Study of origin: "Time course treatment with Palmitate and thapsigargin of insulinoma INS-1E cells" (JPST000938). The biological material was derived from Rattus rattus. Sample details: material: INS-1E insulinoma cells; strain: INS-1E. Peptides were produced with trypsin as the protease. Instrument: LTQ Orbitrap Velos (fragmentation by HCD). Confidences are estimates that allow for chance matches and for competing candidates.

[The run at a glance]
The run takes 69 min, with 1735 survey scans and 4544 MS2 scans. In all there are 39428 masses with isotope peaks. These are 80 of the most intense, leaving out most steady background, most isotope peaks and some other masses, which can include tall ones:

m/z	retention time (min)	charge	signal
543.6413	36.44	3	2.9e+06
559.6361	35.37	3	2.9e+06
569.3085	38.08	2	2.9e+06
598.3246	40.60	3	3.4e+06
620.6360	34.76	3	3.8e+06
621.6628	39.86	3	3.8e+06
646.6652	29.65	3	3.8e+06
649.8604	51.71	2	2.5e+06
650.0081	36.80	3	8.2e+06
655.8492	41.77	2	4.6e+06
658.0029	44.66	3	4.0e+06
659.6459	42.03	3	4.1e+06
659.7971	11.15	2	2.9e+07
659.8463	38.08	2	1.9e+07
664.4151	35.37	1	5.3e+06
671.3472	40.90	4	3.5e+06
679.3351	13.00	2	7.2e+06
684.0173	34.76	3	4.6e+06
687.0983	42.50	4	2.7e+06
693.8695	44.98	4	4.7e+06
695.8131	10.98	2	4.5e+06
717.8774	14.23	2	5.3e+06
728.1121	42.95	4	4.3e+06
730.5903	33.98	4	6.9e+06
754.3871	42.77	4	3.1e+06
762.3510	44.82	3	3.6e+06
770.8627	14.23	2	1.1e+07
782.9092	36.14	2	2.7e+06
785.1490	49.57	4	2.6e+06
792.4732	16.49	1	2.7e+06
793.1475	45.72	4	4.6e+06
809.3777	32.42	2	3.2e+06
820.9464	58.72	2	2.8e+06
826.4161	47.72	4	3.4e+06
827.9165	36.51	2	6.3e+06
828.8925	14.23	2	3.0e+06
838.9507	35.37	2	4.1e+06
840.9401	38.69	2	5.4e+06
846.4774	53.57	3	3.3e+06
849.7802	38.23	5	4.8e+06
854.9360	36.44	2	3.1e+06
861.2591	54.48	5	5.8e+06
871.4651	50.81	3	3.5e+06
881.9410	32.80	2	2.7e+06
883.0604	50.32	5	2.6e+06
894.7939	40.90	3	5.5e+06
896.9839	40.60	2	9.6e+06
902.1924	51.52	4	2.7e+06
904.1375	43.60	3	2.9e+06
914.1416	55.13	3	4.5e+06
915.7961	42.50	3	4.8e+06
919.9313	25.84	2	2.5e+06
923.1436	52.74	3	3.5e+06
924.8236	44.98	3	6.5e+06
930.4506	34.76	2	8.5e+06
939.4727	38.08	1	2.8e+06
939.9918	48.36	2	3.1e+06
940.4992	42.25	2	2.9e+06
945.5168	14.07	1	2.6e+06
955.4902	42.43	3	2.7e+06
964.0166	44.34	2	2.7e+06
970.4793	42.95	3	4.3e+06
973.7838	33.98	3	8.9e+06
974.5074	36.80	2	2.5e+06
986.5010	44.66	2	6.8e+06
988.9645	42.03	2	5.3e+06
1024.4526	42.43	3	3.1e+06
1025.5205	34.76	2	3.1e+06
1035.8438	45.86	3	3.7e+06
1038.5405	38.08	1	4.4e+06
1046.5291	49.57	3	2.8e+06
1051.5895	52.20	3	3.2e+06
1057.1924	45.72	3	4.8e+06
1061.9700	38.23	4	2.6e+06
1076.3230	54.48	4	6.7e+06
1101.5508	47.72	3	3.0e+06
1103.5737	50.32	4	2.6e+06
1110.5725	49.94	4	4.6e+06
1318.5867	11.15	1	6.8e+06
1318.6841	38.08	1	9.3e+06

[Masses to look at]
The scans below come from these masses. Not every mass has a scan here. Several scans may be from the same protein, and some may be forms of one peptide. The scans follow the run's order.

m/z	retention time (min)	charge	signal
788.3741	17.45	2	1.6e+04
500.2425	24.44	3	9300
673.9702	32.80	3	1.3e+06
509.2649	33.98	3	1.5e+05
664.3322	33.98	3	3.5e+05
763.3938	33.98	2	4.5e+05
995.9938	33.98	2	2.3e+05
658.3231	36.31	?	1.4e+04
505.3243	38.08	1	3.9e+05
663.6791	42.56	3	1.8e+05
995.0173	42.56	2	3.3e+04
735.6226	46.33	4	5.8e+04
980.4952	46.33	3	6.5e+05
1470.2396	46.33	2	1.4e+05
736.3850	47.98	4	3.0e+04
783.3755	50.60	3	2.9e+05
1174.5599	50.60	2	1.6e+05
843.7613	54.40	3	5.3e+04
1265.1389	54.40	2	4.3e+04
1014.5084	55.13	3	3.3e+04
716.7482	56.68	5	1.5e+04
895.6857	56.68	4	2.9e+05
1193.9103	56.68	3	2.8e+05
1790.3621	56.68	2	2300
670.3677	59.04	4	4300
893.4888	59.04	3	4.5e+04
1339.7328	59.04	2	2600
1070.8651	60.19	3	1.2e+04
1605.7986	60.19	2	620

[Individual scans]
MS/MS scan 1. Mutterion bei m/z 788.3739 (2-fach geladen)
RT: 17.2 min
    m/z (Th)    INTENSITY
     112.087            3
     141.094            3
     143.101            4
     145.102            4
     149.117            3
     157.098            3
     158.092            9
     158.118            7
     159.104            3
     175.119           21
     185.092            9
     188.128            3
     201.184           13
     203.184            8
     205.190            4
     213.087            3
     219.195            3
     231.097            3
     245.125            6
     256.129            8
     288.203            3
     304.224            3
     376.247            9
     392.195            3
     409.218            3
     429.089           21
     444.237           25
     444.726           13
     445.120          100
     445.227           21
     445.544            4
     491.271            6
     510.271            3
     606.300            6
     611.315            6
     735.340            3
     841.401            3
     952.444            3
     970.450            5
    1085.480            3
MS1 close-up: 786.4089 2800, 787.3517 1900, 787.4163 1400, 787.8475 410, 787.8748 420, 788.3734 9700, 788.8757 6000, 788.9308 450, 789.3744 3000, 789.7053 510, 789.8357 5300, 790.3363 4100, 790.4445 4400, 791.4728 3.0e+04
Shortlist:
- [iTRAQ8plex]-ADDETETTFSR 99%
Protein: Helicase with zinc finger (Helz, A0A8I6AMR5, Rattus norvegicus)
Fragment annotation: 175.119 y1+, 409.218 y3+, 510.271 y4+, 611.315 y5+, 841.401 y7+, 970.450 y8+, 1085.480 y9+, 376.247 b1+, 491.271 b2+, 606.300 b3+, 735.340 b4+, 158.092 y1-NH3+, 245.125 y2-NH3+, 392.195 y3-NH3+, 952.444 y8-H2O+, 112.087 imm. R-NH3

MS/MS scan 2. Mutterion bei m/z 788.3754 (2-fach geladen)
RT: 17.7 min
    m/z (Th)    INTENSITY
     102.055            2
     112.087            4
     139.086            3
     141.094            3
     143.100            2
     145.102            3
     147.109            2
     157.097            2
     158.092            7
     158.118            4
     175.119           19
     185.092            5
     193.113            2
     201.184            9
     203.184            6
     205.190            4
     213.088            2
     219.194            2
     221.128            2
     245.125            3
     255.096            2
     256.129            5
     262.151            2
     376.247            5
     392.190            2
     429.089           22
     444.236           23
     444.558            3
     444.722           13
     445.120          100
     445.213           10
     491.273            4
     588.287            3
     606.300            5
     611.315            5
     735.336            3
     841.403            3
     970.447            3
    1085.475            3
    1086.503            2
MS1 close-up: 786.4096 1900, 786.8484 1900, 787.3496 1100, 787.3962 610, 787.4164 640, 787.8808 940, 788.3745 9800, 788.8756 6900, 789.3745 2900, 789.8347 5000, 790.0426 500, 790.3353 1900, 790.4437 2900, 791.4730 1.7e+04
Same precursor as scan 1 and at about the same time. Recurring here: that scan's b2+, b3+, b4+, y1+, y5+, y7+, y8+ and y9+.
Shortlist:
- [iTRAQ8plex]-ADDETETTFSR 99%
Protein: Helicase with zinc finger (Helz, A0A8I6AMR5, Rattus norvegicus)
Fragment annotation: 175.119 y1+, 262.151 y2+, 611.315 y5+, 841.403 y7+, 970.447 y8+, 1085.475 y9+, 376.247 b1+, 491.273 b2+, 606.300 b3+, 735.336 b4+, 158.092 y1-NH3+, 245.125 y2-NH3+, 392.190 y3-NH3+, 588.287 b3-H2O+, 102.055 imm. E, 112.087 imm. R-NH3

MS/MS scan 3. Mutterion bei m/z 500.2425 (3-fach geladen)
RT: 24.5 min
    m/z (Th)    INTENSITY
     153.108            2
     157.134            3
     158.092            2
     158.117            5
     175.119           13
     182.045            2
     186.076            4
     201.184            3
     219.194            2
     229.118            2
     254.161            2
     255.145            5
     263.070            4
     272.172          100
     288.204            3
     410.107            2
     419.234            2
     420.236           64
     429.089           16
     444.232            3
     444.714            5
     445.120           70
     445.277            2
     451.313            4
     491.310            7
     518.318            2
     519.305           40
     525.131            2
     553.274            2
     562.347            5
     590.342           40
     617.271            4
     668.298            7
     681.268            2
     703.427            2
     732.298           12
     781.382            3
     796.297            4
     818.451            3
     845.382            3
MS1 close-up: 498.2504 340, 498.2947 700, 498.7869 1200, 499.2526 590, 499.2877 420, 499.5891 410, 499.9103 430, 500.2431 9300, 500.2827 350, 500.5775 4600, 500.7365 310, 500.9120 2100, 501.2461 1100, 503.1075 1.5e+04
Shortlist:
- [iTRAQ8plex]-DVAIDM[Oxidation]M[Oxidation]DPR 99%
Protein: Syntaxin-5 (Stx5, Q08851, Rattus norvegicus)
Fragment annotation: 175.119 y1+, 272.172 y2+, 681.268 y5+, 796.297 y6+, 420.236 b1+, 519.305 b2+, 590.342 b3+, 703.427 b4+, 818.451 b5+, 158.092 y1-NH3+, 254.161 y2-H2O+, 255.145 y2-NH3+, 617.271 y5-CH4SO+, 732.298 y6-CH4SO+, 845.382 y7-CH4SO+, 491.310 a2+, 562.347 a3+, 229.118 internal-ID, 263.070 internal-DM[Oxidation], 410.107 internal-DM[Oxidation]M[Oxidation], 525.131 internal-DM[Oxidation]M[Oxidation]D

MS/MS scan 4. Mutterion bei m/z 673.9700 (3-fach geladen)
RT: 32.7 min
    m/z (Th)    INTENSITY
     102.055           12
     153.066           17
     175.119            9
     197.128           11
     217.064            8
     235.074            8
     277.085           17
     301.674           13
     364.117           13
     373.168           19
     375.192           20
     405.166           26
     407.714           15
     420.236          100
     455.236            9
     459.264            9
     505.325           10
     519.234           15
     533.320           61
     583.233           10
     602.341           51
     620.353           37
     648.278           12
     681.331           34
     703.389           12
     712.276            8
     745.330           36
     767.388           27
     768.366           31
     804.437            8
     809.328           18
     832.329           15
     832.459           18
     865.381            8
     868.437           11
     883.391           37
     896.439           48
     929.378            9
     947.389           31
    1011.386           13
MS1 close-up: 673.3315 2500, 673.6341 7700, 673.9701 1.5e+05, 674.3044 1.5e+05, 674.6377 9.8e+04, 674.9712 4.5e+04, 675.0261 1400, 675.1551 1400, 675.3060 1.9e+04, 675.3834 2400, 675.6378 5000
Shortlist:
- [iTRAQ8plex]-DISM[Oxidation]EIDSPENM[Dioxidation]MR 45%
- [iTRAQ8plex]-DISM[Oxidation]EIDSPENMM[Dioxidation]R 45%
Localization is not certain.
Protein: Coiled-coil domain containing 6 (Ccdc6, D4AEK9, Rattus norvegicus)
Fragment annotation (first sequence): 175.119 y1+, 583.233 y4+, 712.276 y5+, 809.328 y6+, 405.166 y6++, 1011.386 y8+, 420.236 b1+, 533.320 b2+, 620.353 b3+, 767.388 b4+, 896.439 b5+, 602.341 b3-H2O+, 703.389 b4-CH4SO+, 505.325 a2+, 868.437 a5+, 217.064 internal-SM[Oxidation]-H2O, 235.074 internal-SM[Oxidation], 277.085 internal-M[Oxidation]E, 364.117 internal-SM[Oxidation]E, 102.055 imm. E

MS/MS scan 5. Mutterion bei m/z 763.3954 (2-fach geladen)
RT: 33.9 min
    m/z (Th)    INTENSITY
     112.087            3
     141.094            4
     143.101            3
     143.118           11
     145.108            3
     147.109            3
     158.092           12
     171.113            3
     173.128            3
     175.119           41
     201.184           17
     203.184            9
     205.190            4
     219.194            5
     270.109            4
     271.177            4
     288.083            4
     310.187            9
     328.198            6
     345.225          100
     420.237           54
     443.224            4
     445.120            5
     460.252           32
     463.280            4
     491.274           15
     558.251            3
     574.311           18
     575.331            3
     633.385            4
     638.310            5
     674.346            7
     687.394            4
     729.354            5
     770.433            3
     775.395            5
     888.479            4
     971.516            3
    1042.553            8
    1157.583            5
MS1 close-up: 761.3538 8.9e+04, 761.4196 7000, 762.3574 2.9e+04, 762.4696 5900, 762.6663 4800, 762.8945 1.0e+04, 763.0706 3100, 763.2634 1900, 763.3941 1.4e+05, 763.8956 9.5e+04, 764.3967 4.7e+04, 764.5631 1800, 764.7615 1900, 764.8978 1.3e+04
Shortlist:
- [iTRAQ8plex]-DAM[Oxidation]ITVDDGIR 99%
Protein: Epidermal growth factor receptor kinase substrate 8 (Eps8, F1M3L7, Rattus norvegicus)
Fragment annotation: 175.119 y1+, 345.225 y3+, 460.252 y4+, 674.346 y6+, 775.395 y7+, 888.479 y8+, 420.237 b1+, 491.274 b2+, 638.310 b3+, 158.092 y1-NH3+, 271.177 y2-NH3+, 328.198 y3-NH3+, 443.224 y4-NH3+, 558.251 y5-NH3+, 971.516 y9-CH4SO+, 1042.553 y10-CH4SO+, 574.311 b3-CH4SO+, 687.394 b4-CH4SO+, 463.280 a2+, 143.118 internal-GI-CO, 171.113 internal-GI, 288.083 internal-DDG, 112.087 imm. R-NH3

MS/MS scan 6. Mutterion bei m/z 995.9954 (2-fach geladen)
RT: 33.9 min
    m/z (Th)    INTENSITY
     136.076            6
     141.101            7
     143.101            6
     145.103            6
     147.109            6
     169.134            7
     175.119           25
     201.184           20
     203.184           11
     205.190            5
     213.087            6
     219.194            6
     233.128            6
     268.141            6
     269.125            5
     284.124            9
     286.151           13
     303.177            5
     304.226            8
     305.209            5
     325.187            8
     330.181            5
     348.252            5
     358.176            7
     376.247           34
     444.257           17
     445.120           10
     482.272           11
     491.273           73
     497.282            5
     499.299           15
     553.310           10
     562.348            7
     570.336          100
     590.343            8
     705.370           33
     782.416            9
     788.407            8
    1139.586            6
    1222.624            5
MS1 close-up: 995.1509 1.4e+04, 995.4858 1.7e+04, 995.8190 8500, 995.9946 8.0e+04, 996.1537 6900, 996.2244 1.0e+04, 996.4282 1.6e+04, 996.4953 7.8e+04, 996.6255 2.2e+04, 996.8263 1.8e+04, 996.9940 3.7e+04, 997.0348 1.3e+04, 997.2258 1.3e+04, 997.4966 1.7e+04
Shortlist:
- [iTRAQ8plex]-ADVDM[Oxidation]PPYPDAPVQR 99%
Protein: Tudor domain-containing protein 7 (Tdrd7, Q9R1R4, Rattus norvegicus)
Fragment annotation: 175.119 y1+, 303.177 y2+, 499.299 y4+, 570.336 y5+, 782.416 y7+, 1139.586 y10+, 376.247 b1+, 491.273 b2+, 590.343 b3+, 705.370 b4+, 286.151 y2-NH3+, 482.272 y4-NH3+, 553.310 y5-NH3+, 1222.624 y11-CH4SO+, 788.407 b5-CH4SO+, 348.252 a1+, 562.348 a3+, 213.087 internal-PD, 284.124 internal-PDA, 325.187 internal-PVQ, 358.176 internal-PPY, 136.076 imm. Y, 305.209 intact tag

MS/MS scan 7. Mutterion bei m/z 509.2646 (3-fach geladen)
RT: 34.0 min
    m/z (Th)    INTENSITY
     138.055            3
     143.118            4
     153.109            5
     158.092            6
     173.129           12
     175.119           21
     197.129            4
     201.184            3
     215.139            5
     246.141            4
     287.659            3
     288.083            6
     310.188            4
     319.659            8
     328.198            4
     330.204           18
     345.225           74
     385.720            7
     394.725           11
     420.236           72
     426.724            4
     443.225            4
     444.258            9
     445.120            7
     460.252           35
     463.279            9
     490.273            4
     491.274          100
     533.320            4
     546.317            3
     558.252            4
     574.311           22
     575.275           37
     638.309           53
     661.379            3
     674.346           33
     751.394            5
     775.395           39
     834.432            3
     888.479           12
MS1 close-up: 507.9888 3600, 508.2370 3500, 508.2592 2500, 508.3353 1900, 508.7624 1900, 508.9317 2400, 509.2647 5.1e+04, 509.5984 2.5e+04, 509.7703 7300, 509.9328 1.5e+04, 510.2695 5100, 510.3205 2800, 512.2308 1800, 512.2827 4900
Same neutral mass as scan 5, at another charge and at about the same time. Shared peaks include that scan's b2+, b3+, y1+, y3+, y4+, y6+, y7+ and y8+.
Shortlist:
- [iTRAQ8plex]-DAM[Oxidation]ITVDDGIR 99%
Protein: Epidermal growth factor receptor kinase substrate 8 (Eps8, F1M3L7, Rattus norvegicus)
Fragment annotation: 175.119 y1+, 345.225 y3+, 460.252 y4+, 575.275 y5+, 674.346 y6+, 775.395 y7+, 888.479 y8+, 420.236 b1+, 491.274 b2+, 638.309 b3+, 751.394 b4+, 158.092 y1-NH3+, 328.198 y3-NH3+, 443.225 y4-NH3+, 558.252 y5-NH3+, 574.311 b3-CH4SO+, 834.432 b5-H2O+, 463.279 a2+, 197.129 internal-IT-H2O, 215.139 internal-IT, 288.083 internal-DDG

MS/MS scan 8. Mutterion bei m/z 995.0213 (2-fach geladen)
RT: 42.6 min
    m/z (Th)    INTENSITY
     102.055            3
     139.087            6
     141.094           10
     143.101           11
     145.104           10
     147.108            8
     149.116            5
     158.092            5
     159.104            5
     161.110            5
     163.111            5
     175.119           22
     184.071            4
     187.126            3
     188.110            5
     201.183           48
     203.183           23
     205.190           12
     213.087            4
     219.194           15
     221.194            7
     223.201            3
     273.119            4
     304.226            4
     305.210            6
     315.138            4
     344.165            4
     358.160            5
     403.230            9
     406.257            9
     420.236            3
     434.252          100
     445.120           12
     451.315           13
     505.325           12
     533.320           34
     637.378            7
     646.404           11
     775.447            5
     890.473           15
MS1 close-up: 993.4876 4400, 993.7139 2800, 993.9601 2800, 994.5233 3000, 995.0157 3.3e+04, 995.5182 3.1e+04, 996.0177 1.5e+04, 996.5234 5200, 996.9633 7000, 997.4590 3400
Shortlist:
- [iTRAQ8plex]-EVLEDFAEDGEK[iTRAQ8plex] 99%
Protein: Dynamin-like GTPase OPA1, mitochondrial (Opa1, Q2TA68, Rattus norvegicus)
Fragment annotation: 451.315 y1+, 637.378 y3+, 434.252 b1+, 533.320 b2+, 646.404 b3+, 775.447 b4+, 890.473 b5+, 406.257 a1+, 505.325 a2+, 358.160 internal-LED, 102.055 imm. E, 305.210 intact tag

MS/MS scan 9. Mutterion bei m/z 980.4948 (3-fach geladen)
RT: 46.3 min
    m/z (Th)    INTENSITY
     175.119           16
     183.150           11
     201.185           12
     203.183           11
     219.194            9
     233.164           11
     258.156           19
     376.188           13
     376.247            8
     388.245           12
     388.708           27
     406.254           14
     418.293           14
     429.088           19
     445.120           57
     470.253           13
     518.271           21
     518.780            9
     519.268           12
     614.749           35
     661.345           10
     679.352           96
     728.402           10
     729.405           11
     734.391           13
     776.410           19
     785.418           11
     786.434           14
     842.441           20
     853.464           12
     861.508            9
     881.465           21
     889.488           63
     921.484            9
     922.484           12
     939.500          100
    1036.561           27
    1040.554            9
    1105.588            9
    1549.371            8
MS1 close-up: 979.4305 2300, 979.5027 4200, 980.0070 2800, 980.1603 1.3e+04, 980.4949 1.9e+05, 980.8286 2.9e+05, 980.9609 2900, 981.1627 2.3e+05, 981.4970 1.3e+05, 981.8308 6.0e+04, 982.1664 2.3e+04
Shortlist:
- [iTRAQ8plex]-TGTDPIFIDADFNSTTPGGPIGGQTR 90%
Protein: Surfeit locus protein 1 (Surf4, A0A8L2UMZ7, Rattus norvegicus)
Fragment annotation: 175.119 y1+, 518.271 y5+, 728.402 y7+, 785.418 y8+, 842.441 y9+, 939.500 y10+, 470.253 y10++, 1040.554 y11+, 406.254 b1+, 679.352 b4+, 776.410 b5+, 889.488 b6+, 1036.561 b7+, 258.156 y2-H2O+, 921.484 y10-H2O+, 922.484 y10-NH3+, 661.345 b4-H2O+, 861.508 a6+, 376.188 internal-FID, 519.268 y5+ isotope

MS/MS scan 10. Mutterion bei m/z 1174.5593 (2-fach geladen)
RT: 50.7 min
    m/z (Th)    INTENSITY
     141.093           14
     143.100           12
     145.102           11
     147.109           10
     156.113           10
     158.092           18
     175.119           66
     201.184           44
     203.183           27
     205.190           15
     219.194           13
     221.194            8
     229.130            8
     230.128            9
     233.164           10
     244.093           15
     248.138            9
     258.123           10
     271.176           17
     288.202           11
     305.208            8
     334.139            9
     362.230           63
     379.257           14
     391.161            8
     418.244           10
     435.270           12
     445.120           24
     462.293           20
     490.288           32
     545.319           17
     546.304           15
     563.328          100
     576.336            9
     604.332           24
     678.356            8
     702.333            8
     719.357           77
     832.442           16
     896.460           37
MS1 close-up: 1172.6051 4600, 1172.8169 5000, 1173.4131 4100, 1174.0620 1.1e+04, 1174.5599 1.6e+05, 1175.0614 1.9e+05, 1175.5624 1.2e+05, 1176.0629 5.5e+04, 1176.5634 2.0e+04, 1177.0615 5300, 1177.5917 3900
Shortlist:
- [iTRAQ8plex]-GQNDLM[Oxidation]GTAEDFADQFLR 99%
Protein: Surfeit locus protein 1 (Surf4, A0A8L2UMZ7, Rattus norvegicus)
Fragment annotation: 175.119 y1+, 288.202 y2+, 435.270 y3+, 563.328 y4+, 678.356 y5+, 896.460 y7+, 362.230 b1+, 490.288 b2+, 604.332 b3+, 719.357 b4+, 832.442 b5+, 158.092 y1-NH3+, 271.176 y2-NH3+, 418.244 y3-NH3+, 545.319 y4-H2O+, 546.304 y4-NH3+, 702.333 b4-NH3+, 462.293 a2+, 576.336 a3+, 244.093 internal-DQ, 334.139 internal-DFA, 391.161 internal-DQF, 305.208 intact tag

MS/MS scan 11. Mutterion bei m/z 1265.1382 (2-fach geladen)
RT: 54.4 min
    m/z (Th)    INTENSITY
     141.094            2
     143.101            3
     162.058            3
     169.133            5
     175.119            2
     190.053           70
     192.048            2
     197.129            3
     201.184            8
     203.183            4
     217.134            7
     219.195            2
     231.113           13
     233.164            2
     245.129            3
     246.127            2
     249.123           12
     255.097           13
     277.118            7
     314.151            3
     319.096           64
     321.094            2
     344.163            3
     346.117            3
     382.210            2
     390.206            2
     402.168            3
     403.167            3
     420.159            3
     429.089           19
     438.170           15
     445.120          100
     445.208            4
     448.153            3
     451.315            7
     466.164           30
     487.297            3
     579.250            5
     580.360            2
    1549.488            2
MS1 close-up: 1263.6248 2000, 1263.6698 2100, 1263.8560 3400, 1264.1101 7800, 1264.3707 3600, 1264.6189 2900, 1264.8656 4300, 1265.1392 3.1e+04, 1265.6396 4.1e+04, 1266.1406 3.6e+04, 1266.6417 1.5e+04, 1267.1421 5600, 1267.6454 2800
Shortlist:
- [Acetyl]-M[Oxidation]EFLLGNPFSTPVGQC[Carbamidomethyl]LEK[iTRAQ8plex] 90%
Protein: Target of myb1 like 2 membrane trafficking protein (Tom1l2, A0A8I5ZP70, Rattus norvegicus)
Fragment annotation: 451.315 y1+, 580.360 y2+, 190.053 b1+, 319.096 b2+, 466.164 b3+, 579.250 b4+, 255.097 b2-CH4SO+, 402.168 b3-CH4SO+, 448.153 b3-H2O+, 162.058 a1+, 438.170 a3+, 169.133 internal-PV-CO, 197.129 internal-PV, 217.134 internal-PF-CO, 245.129 internal-PF, 249.123 internal-EF-CO, 277.118 internal-EF, 346.117 internal-GQC[Carbamidomethyl], 382.210 internal-LGNP, 390.206 internal-EFL, 403.167 internal-C[Carbamidomethyl]LE

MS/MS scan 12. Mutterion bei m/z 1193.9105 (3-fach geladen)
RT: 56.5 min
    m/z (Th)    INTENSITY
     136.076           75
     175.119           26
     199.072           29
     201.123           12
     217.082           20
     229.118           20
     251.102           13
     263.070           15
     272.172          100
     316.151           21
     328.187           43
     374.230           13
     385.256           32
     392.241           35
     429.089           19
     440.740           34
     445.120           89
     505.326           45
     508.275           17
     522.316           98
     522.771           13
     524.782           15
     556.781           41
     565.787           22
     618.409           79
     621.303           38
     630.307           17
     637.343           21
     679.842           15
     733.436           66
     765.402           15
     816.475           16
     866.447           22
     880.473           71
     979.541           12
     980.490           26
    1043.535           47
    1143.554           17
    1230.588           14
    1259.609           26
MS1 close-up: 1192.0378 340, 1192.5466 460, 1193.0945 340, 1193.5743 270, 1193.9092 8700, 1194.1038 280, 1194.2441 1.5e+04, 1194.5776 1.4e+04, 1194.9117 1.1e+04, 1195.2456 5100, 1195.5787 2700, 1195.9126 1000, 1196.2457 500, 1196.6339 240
Shortlist:
- [iTRAQ8plex]-SLIDM[Oxidation]YSEVLDVLSDYDASYNTQDHLPR 99%
Protein: Dynamin-like GTPase OPA1, mitochondrial (Opa1, Q2TA68, Rattus norvegicus)
Fragment annotation: 175.119 y1+, 272.172 y2+, 385.256 y3+, 522.316 y4+, 637.343 y5+, 765.402 y6+, 866.447 y7+, 980.490 y8+, 1143.554 y9+, 1230.588 y10+, 392.241 b1+, 505.326 b2+, 618.409 b3+, 733.436 b4+, 880.473 b5+, 1043.535 b6+, 1259.609 b8+, 816.475 b5-CH4SO+, 979.541 b6-CH4SO+, 199.072 internal-SE-H2O, 201.123 internal-LS, 217.082 internal-SE, 229.118 internal-ID, 251.102 internal-YS, 263.070 internal-DM[Oxidation], 316.151 internal-SEV, 328.187 internal-VLD, 136.076 imm. Y

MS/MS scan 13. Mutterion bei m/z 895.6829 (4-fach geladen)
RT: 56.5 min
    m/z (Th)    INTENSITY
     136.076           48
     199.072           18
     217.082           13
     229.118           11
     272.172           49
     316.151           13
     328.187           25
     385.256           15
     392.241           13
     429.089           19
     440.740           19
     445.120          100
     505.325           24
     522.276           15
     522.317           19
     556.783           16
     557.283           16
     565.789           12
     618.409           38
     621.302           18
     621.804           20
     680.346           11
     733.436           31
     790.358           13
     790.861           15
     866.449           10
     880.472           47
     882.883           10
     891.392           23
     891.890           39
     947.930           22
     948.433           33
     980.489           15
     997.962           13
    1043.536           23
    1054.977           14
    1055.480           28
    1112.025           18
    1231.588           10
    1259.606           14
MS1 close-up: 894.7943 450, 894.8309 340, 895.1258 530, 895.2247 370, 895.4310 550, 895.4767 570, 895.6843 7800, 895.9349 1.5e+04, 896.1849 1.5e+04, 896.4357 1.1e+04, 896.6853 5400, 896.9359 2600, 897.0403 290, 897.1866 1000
Same neutral mass as scan 12, at another charge and at about the same time. Shared peaks include scan 12's b5+, b6+, b8+, y2+, y3+, y4+, y7+ and y8+.
Shortlist:
- [iTRAQ8plex]-SLIDM[Oxidation]YSEVLDVLSDYDASYNTQDHLPR 99%
Protein: Dynamin-like GTPase OPA1, mitochondrial (Opa1, Q2TA68, Rattus norvegicus)
Fragment annotation: 272.172 y2+, 385.256 y3+, 522.317 y4+, 866.449 y7+, 980.489 y8+, 790.358 y13++, 891.392 y15++, 947.930 y16++, 1054.977 y18++, 392.241 b1+, 505.325 b2+, 618.409 b3+, 733.436 b4+, 880.472 b5+, 1043.536 b6+, 1259.606 b8+, 882.883 y15-NH3++, 199.072 internal-SE-H2O, 217.082 internal-SE, 229.118 internal-ID, 316.151 internal-SEV, 328.187 internal-VLD, 136.076 imm. Y, 790.861 y13++ isotope, 891.890 y15++ isotope, 948.433 y16++ isotope, 1055.480 y18++ isotope

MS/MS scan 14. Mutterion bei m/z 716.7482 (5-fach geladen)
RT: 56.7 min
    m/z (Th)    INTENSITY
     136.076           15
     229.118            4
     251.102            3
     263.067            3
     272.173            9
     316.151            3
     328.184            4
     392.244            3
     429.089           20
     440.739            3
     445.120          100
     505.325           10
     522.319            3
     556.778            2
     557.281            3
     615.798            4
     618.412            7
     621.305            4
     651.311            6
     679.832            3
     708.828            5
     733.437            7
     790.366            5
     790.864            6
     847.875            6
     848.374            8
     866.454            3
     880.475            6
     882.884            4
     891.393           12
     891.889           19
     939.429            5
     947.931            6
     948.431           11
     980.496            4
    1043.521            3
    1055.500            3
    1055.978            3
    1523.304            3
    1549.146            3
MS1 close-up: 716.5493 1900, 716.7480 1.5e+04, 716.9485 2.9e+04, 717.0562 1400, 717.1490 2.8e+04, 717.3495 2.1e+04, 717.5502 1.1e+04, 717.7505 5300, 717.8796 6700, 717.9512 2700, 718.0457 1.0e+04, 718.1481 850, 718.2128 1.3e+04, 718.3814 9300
Same neutral mass as scan 13, in a different charge state and at about the same time. Recurring here: that scan's b6+, y2+, y4+, y7+, y8+, y13++, y15++ and y16++.
Shortlist:
- [iTRAQ8plex]-SLIDM[Oxidation]YSEVLDVLSDYDASYNTQDHLPR 99%
Protein: Dynamin-like GTPase OPA1, mitochondrial (Opa1, Q2TA68, Rattus norvegicus)
Fragment annotation: 272.173 y2+, 522.319 y4+, 866.454 y7+, 980.496 y8+, 615.798 y10++, 651.311 y11++, 708.828 y12++, 790.366 y13++, 847.875 y14++, 891.393 y15++, 947.931 y16++, 392.244 b1+, 505.325 b2+, 618.412 b3+, 733.437 b4+, 880.475 b5+, 1043.521 b6+, 882.884 y15-NH3++, 939.429 y16-NH3++, 316.151 internal-SEV, 328.184 internal-VLD, 136.076 imm. Y, 790.864 y13++ isotope, 848.374 y14++ isotope, 891.889 y15++ isotope, 948.431 y16++ isotope

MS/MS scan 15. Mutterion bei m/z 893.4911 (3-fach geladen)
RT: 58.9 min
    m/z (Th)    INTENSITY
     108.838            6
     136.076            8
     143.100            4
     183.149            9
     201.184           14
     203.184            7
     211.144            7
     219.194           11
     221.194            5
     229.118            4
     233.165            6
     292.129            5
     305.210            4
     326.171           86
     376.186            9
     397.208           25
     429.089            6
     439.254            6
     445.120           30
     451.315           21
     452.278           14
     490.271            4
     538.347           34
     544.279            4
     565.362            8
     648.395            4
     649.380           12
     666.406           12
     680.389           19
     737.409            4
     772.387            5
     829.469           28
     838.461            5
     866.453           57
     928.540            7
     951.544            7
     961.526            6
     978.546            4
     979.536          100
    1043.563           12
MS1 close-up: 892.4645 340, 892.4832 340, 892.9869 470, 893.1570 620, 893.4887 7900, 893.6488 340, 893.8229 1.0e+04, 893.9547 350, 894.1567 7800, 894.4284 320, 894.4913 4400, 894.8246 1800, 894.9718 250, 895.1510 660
Shortlist:
- [iTRAQ8plex]-FLDGELPLDAFIDVYQSK[iTRAQ8plex] 99%
Protein: VPS37B subunit of ESCRT-I (Vps37b, A0A8I6ACY9, Rattus norvegicus)
Fragment annotation: 451.315 y1+, 538.347 y2+, 666.406 y3+, 829.469 y4+, 928.540 y5+, 1043.563 y6+, 452.278 b1+, 565.362 b2+, 680.389 b3+, 737.409 b4+, 866.453 b5+, 979.536 b6+, 648.395 y3-H2O+, 649.380 y3-NH3+, 961.526 b6-H2O+, 838.461 a5+, 951.544 a6+, 183.149 internal-LP-CO, 211.144 internal-LP, 229.118 internal-LD, 292.129 internal-YQ, 326.171 internal-PLD, 376.186 internal-FID, 397.208 internal-GELP, 439.254 internal-LPLD, 544.279 internal-PLDAF, 136.076 imm. Y, 305.210 intact tag

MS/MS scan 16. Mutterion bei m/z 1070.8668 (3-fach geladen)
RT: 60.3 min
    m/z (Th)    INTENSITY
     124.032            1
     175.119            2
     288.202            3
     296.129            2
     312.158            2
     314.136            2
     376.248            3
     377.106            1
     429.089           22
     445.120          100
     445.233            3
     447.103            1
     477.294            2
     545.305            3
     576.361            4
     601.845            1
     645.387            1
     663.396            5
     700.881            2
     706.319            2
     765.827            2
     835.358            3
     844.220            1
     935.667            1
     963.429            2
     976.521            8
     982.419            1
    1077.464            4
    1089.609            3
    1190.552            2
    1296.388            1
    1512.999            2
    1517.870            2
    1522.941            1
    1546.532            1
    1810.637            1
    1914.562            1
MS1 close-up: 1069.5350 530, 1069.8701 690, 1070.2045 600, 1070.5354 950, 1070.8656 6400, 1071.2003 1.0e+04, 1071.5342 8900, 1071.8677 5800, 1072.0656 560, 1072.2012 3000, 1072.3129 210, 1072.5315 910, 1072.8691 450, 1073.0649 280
Shortlist:
- [iTRAQ8plex]-ATVSPTDILSEISEC[Carbamidomethyl]LINQEC[Carbamidomethyl]EEIR 99%
Protein: RNA helicase (Rig1, A0A8I6GKW7, Rattus norvegicus)
Fragment annotation: 175.119 y1+, 288.202 y2+, 706.319 y5+, 835.358 y6+, 963.429 y7+, 1077.464 y8+, 1190.552 y9+, 376.248 b1+, 477.294 b2+, 576.361 b3+, 663.396 b4+, 976.521 b7+, 1089.609 b8+, 645.387 b4-H2O+, 314.136 internal-PTD, 377.106 internal-SEC[Carbamidomethyl]

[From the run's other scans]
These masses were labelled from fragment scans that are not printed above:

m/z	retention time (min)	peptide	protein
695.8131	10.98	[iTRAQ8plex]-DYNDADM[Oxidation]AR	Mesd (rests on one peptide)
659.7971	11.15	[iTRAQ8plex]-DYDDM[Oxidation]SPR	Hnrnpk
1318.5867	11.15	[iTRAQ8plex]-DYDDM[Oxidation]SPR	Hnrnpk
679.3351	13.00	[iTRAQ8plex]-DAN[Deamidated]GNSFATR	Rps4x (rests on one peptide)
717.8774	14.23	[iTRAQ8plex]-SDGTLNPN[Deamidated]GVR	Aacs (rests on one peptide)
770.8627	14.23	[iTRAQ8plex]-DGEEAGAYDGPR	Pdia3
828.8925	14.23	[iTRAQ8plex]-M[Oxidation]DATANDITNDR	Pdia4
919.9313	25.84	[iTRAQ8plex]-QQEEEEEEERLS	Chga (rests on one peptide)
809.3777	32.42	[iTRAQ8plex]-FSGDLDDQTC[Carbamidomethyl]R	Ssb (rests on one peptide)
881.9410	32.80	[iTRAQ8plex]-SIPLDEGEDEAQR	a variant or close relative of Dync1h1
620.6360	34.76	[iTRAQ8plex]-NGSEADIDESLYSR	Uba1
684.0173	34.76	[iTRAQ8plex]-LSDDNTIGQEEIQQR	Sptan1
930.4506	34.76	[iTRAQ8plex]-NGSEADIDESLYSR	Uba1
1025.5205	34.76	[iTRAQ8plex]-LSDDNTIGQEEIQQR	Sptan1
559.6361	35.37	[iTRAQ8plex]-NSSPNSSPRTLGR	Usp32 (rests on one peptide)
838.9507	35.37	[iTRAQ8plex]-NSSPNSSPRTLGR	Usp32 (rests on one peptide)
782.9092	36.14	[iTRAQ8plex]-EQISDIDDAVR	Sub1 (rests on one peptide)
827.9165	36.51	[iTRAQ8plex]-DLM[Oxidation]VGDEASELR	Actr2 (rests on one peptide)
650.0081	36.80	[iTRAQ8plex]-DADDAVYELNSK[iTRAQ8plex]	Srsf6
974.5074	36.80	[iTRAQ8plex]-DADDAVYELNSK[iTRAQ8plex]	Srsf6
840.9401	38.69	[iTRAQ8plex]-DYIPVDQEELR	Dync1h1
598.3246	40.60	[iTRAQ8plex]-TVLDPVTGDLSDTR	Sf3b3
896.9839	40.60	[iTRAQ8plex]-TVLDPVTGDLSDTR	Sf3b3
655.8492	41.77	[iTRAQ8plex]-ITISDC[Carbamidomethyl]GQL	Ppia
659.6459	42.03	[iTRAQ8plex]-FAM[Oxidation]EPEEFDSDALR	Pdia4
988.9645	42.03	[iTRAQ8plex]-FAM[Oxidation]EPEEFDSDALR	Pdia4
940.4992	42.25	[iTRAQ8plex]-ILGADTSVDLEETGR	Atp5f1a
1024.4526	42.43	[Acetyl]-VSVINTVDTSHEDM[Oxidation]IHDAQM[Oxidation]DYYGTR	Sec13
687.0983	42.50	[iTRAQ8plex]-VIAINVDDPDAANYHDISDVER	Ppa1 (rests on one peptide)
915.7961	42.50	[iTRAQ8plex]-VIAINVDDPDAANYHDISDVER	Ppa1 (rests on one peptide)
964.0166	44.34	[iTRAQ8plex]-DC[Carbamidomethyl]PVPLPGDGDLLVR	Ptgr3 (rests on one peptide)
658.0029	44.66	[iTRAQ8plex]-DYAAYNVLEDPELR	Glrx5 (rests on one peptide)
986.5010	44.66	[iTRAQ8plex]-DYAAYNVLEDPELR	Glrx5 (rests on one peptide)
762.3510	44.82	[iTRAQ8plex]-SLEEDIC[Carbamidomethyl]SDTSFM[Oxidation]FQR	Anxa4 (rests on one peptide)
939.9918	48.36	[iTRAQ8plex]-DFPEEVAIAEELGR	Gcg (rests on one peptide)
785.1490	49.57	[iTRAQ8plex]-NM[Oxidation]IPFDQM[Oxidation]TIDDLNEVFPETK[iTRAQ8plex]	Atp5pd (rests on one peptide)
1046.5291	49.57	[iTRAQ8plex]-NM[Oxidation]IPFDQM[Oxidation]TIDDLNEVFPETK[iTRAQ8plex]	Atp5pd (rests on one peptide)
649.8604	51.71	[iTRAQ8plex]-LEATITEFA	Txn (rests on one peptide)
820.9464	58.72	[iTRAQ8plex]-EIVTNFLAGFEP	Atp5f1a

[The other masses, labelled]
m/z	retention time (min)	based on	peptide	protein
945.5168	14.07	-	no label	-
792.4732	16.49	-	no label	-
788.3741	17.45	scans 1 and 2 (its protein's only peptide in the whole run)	[iTRAQ8plex]-ADDETETTFSR	Helz (rests on one peptide)
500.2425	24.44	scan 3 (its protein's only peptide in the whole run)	[iTRAQ8plex]-DVAIDM[Oxidation]M[Oxidation]DPR	Stx5 (rests on one peptide)
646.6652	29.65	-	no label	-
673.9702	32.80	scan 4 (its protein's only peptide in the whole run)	[iTRAQ8plex]-DISM[Oxidation]EIDSPENM[Dioxidation]MR (site uncertain)	Ccdc6 (rests on one peptide)
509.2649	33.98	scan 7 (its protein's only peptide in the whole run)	[iTRAQ8plex]-DAM[Oxidation]ITVDDGIR	Eps8 (rests on one peptide)
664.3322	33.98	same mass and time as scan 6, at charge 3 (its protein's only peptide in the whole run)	[iTRAQ8plex]-ADVDM[Oxidation]PPYPDAPVQR	Tdrd7 (rests on one peptide)
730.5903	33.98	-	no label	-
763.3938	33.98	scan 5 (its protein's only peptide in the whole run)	[iTRAQ8plex]-DAM[Oxidation]ITVDDGIR	Eps8 (rests on one peptide)
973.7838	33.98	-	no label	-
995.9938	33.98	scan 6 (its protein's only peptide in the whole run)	[iTRAQ8plex]-ADVDM[Oxidation]PPYPDAPVQR	Tdrd7 (rests on one peptide)
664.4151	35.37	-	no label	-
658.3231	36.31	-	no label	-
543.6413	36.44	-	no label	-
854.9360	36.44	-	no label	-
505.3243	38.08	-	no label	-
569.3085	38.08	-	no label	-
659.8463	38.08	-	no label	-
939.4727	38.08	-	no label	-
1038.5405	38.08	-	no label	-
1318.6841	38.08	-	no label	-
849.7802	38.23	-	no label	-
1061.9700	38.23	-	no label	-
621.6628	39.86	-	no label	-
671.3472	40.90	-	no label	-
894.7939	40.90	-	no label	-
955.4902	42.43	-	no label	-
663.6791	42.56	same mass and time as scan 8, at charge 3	[iTRAQ8plex]-EVLEDFAEDGEK[iTRAQ8plex]	Opa1
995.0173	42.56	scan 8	[iTRAQ8plex]-EVLEDFAEDGEK[iTRAQ8plex]	Opa1
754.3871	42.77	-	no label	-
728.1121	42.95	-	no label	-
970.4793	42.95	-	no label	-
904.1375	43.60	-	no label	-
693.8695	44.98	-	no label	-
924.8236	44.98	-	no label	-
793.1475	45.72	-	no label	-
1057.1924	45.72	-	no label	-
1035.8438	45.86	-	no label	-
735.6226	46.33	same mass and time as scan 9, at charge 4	[iTRAQ8plex]-TGTDPIFIDADFNSTTPGGPIGGQTR	Surf4
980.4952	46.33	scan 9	[iTRAQ8plex]-TGTDPIFIDADFNSTTPGGPIGGQTR	Surf4
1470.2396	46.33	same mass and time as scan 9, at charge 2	[iTRAQ8plex]-TGTDPIFIDADFNSTTPGGPIGGQTR	Surf4
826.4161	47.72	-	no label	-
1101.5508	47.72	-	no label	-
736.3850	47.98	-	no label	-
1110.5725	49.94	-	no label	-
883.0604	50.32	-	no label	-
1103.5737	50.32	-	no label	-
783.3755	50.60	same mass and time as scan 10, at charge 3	[iTRAQ8plex]-GQNDLM[Oxidation]GTAEDFADQFLR	Surf4
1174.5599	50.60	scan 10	[iTRAQ8plex]-GQNDLM[Oxidation]GTAEDFADQFLR	Surf4
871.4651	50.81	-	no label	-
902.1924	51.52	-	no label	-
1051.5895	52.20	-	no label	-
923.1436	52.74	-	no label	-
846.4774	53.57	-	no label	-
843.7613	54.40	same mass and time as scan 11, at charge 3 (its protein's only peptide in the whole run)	[Acetyl]-M[Oxidation]EFLLGNPFSTPVGQC[Carbamidomethyl]LEK[iTRAQ8plex]	Tom1l2 (rests on one peptide)
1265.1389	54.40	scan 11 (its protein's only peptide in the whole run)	[Acetyl]-M[Oxidation]EFLLGNPFSTPVGQC[Carbamidomethyl]LEK[iTRAQ8plex]	Tom1l2 (rests on one peptide)
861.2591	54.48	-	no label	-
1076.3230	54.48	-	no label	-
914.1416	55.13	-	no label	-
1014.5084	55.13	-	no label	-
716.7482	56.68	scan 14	[iTRAQ8plex]-SLIDM[Oxidation]YSEVLDVLSDYDASYNTQDHLPR	Opa1
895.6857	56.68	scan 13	[iTRAQ8plex]-SLIDM[Oxidation]YSEVLDVLSDYDASYNTQDHLPR	Opa1
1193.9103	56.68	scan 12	[iTRAQ8plex]-SLIDM[Oxidation]YSEVLDVLSDYDASYNTQDHLPR	Opa1
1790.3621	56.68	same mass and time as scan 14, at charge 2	[iTRAQ8plex]-SLIDM[Oxidation]YSEVLDVLSDYDASYNTQDHLPR	Opa1
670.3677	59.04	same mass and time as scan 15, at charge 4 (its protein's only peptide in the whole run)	[iTRAQ8plex]-FLDGELPLDAFIDVYQSK[iTRAQ8plex]	Vps37b (rests on one peptide)
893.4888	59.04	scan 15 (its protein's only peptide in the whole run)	[iTRAQ8plex]-FLDGELPLDAFIDVYQSK[iTRAQ8plex]	Vps37b (rests on one peptide)
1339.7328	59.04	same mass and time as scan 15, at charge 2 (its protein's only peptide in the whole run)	[iTRAQ8plex]-FLDGELPLDAFIDVYQSK[iTRAQ8plex]	Vps37b (rests on one peptide)
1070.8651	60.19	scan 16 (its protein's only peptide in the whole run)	[iTRAQ8plex]-ATVSPTDILSEISEC[Carbamidomethyl]LINQEC[Carbamidomethyl]EEIR	Rig1 (rests on one peptide)
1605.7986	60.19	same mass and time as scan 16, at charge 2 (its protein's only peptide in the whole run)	[iTRAQ8plex]-ATVSPTDILSEISEC[Carbamidomethyl]LINQEC[Carbamidomethyl]EEIR	Rig1 (rests on one peptide)

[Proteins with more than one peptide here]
- Scans 8, 12, 13 and 14: 2 peptides of Dynamin-like GTPase OPA1, mitochondrial (Opa1, Q2TA68, Rattus norvegicus). These scans cover residues 263-290 and 912-923 of its 960 residues.
- Scans 9 and 10: 2 peptides of Surfeit locus protein 1 (Surf4, A0A8L2UMZ7, Rattus norvegicus). These scans cover residues 5-22 and 675-700 of its 741 residues.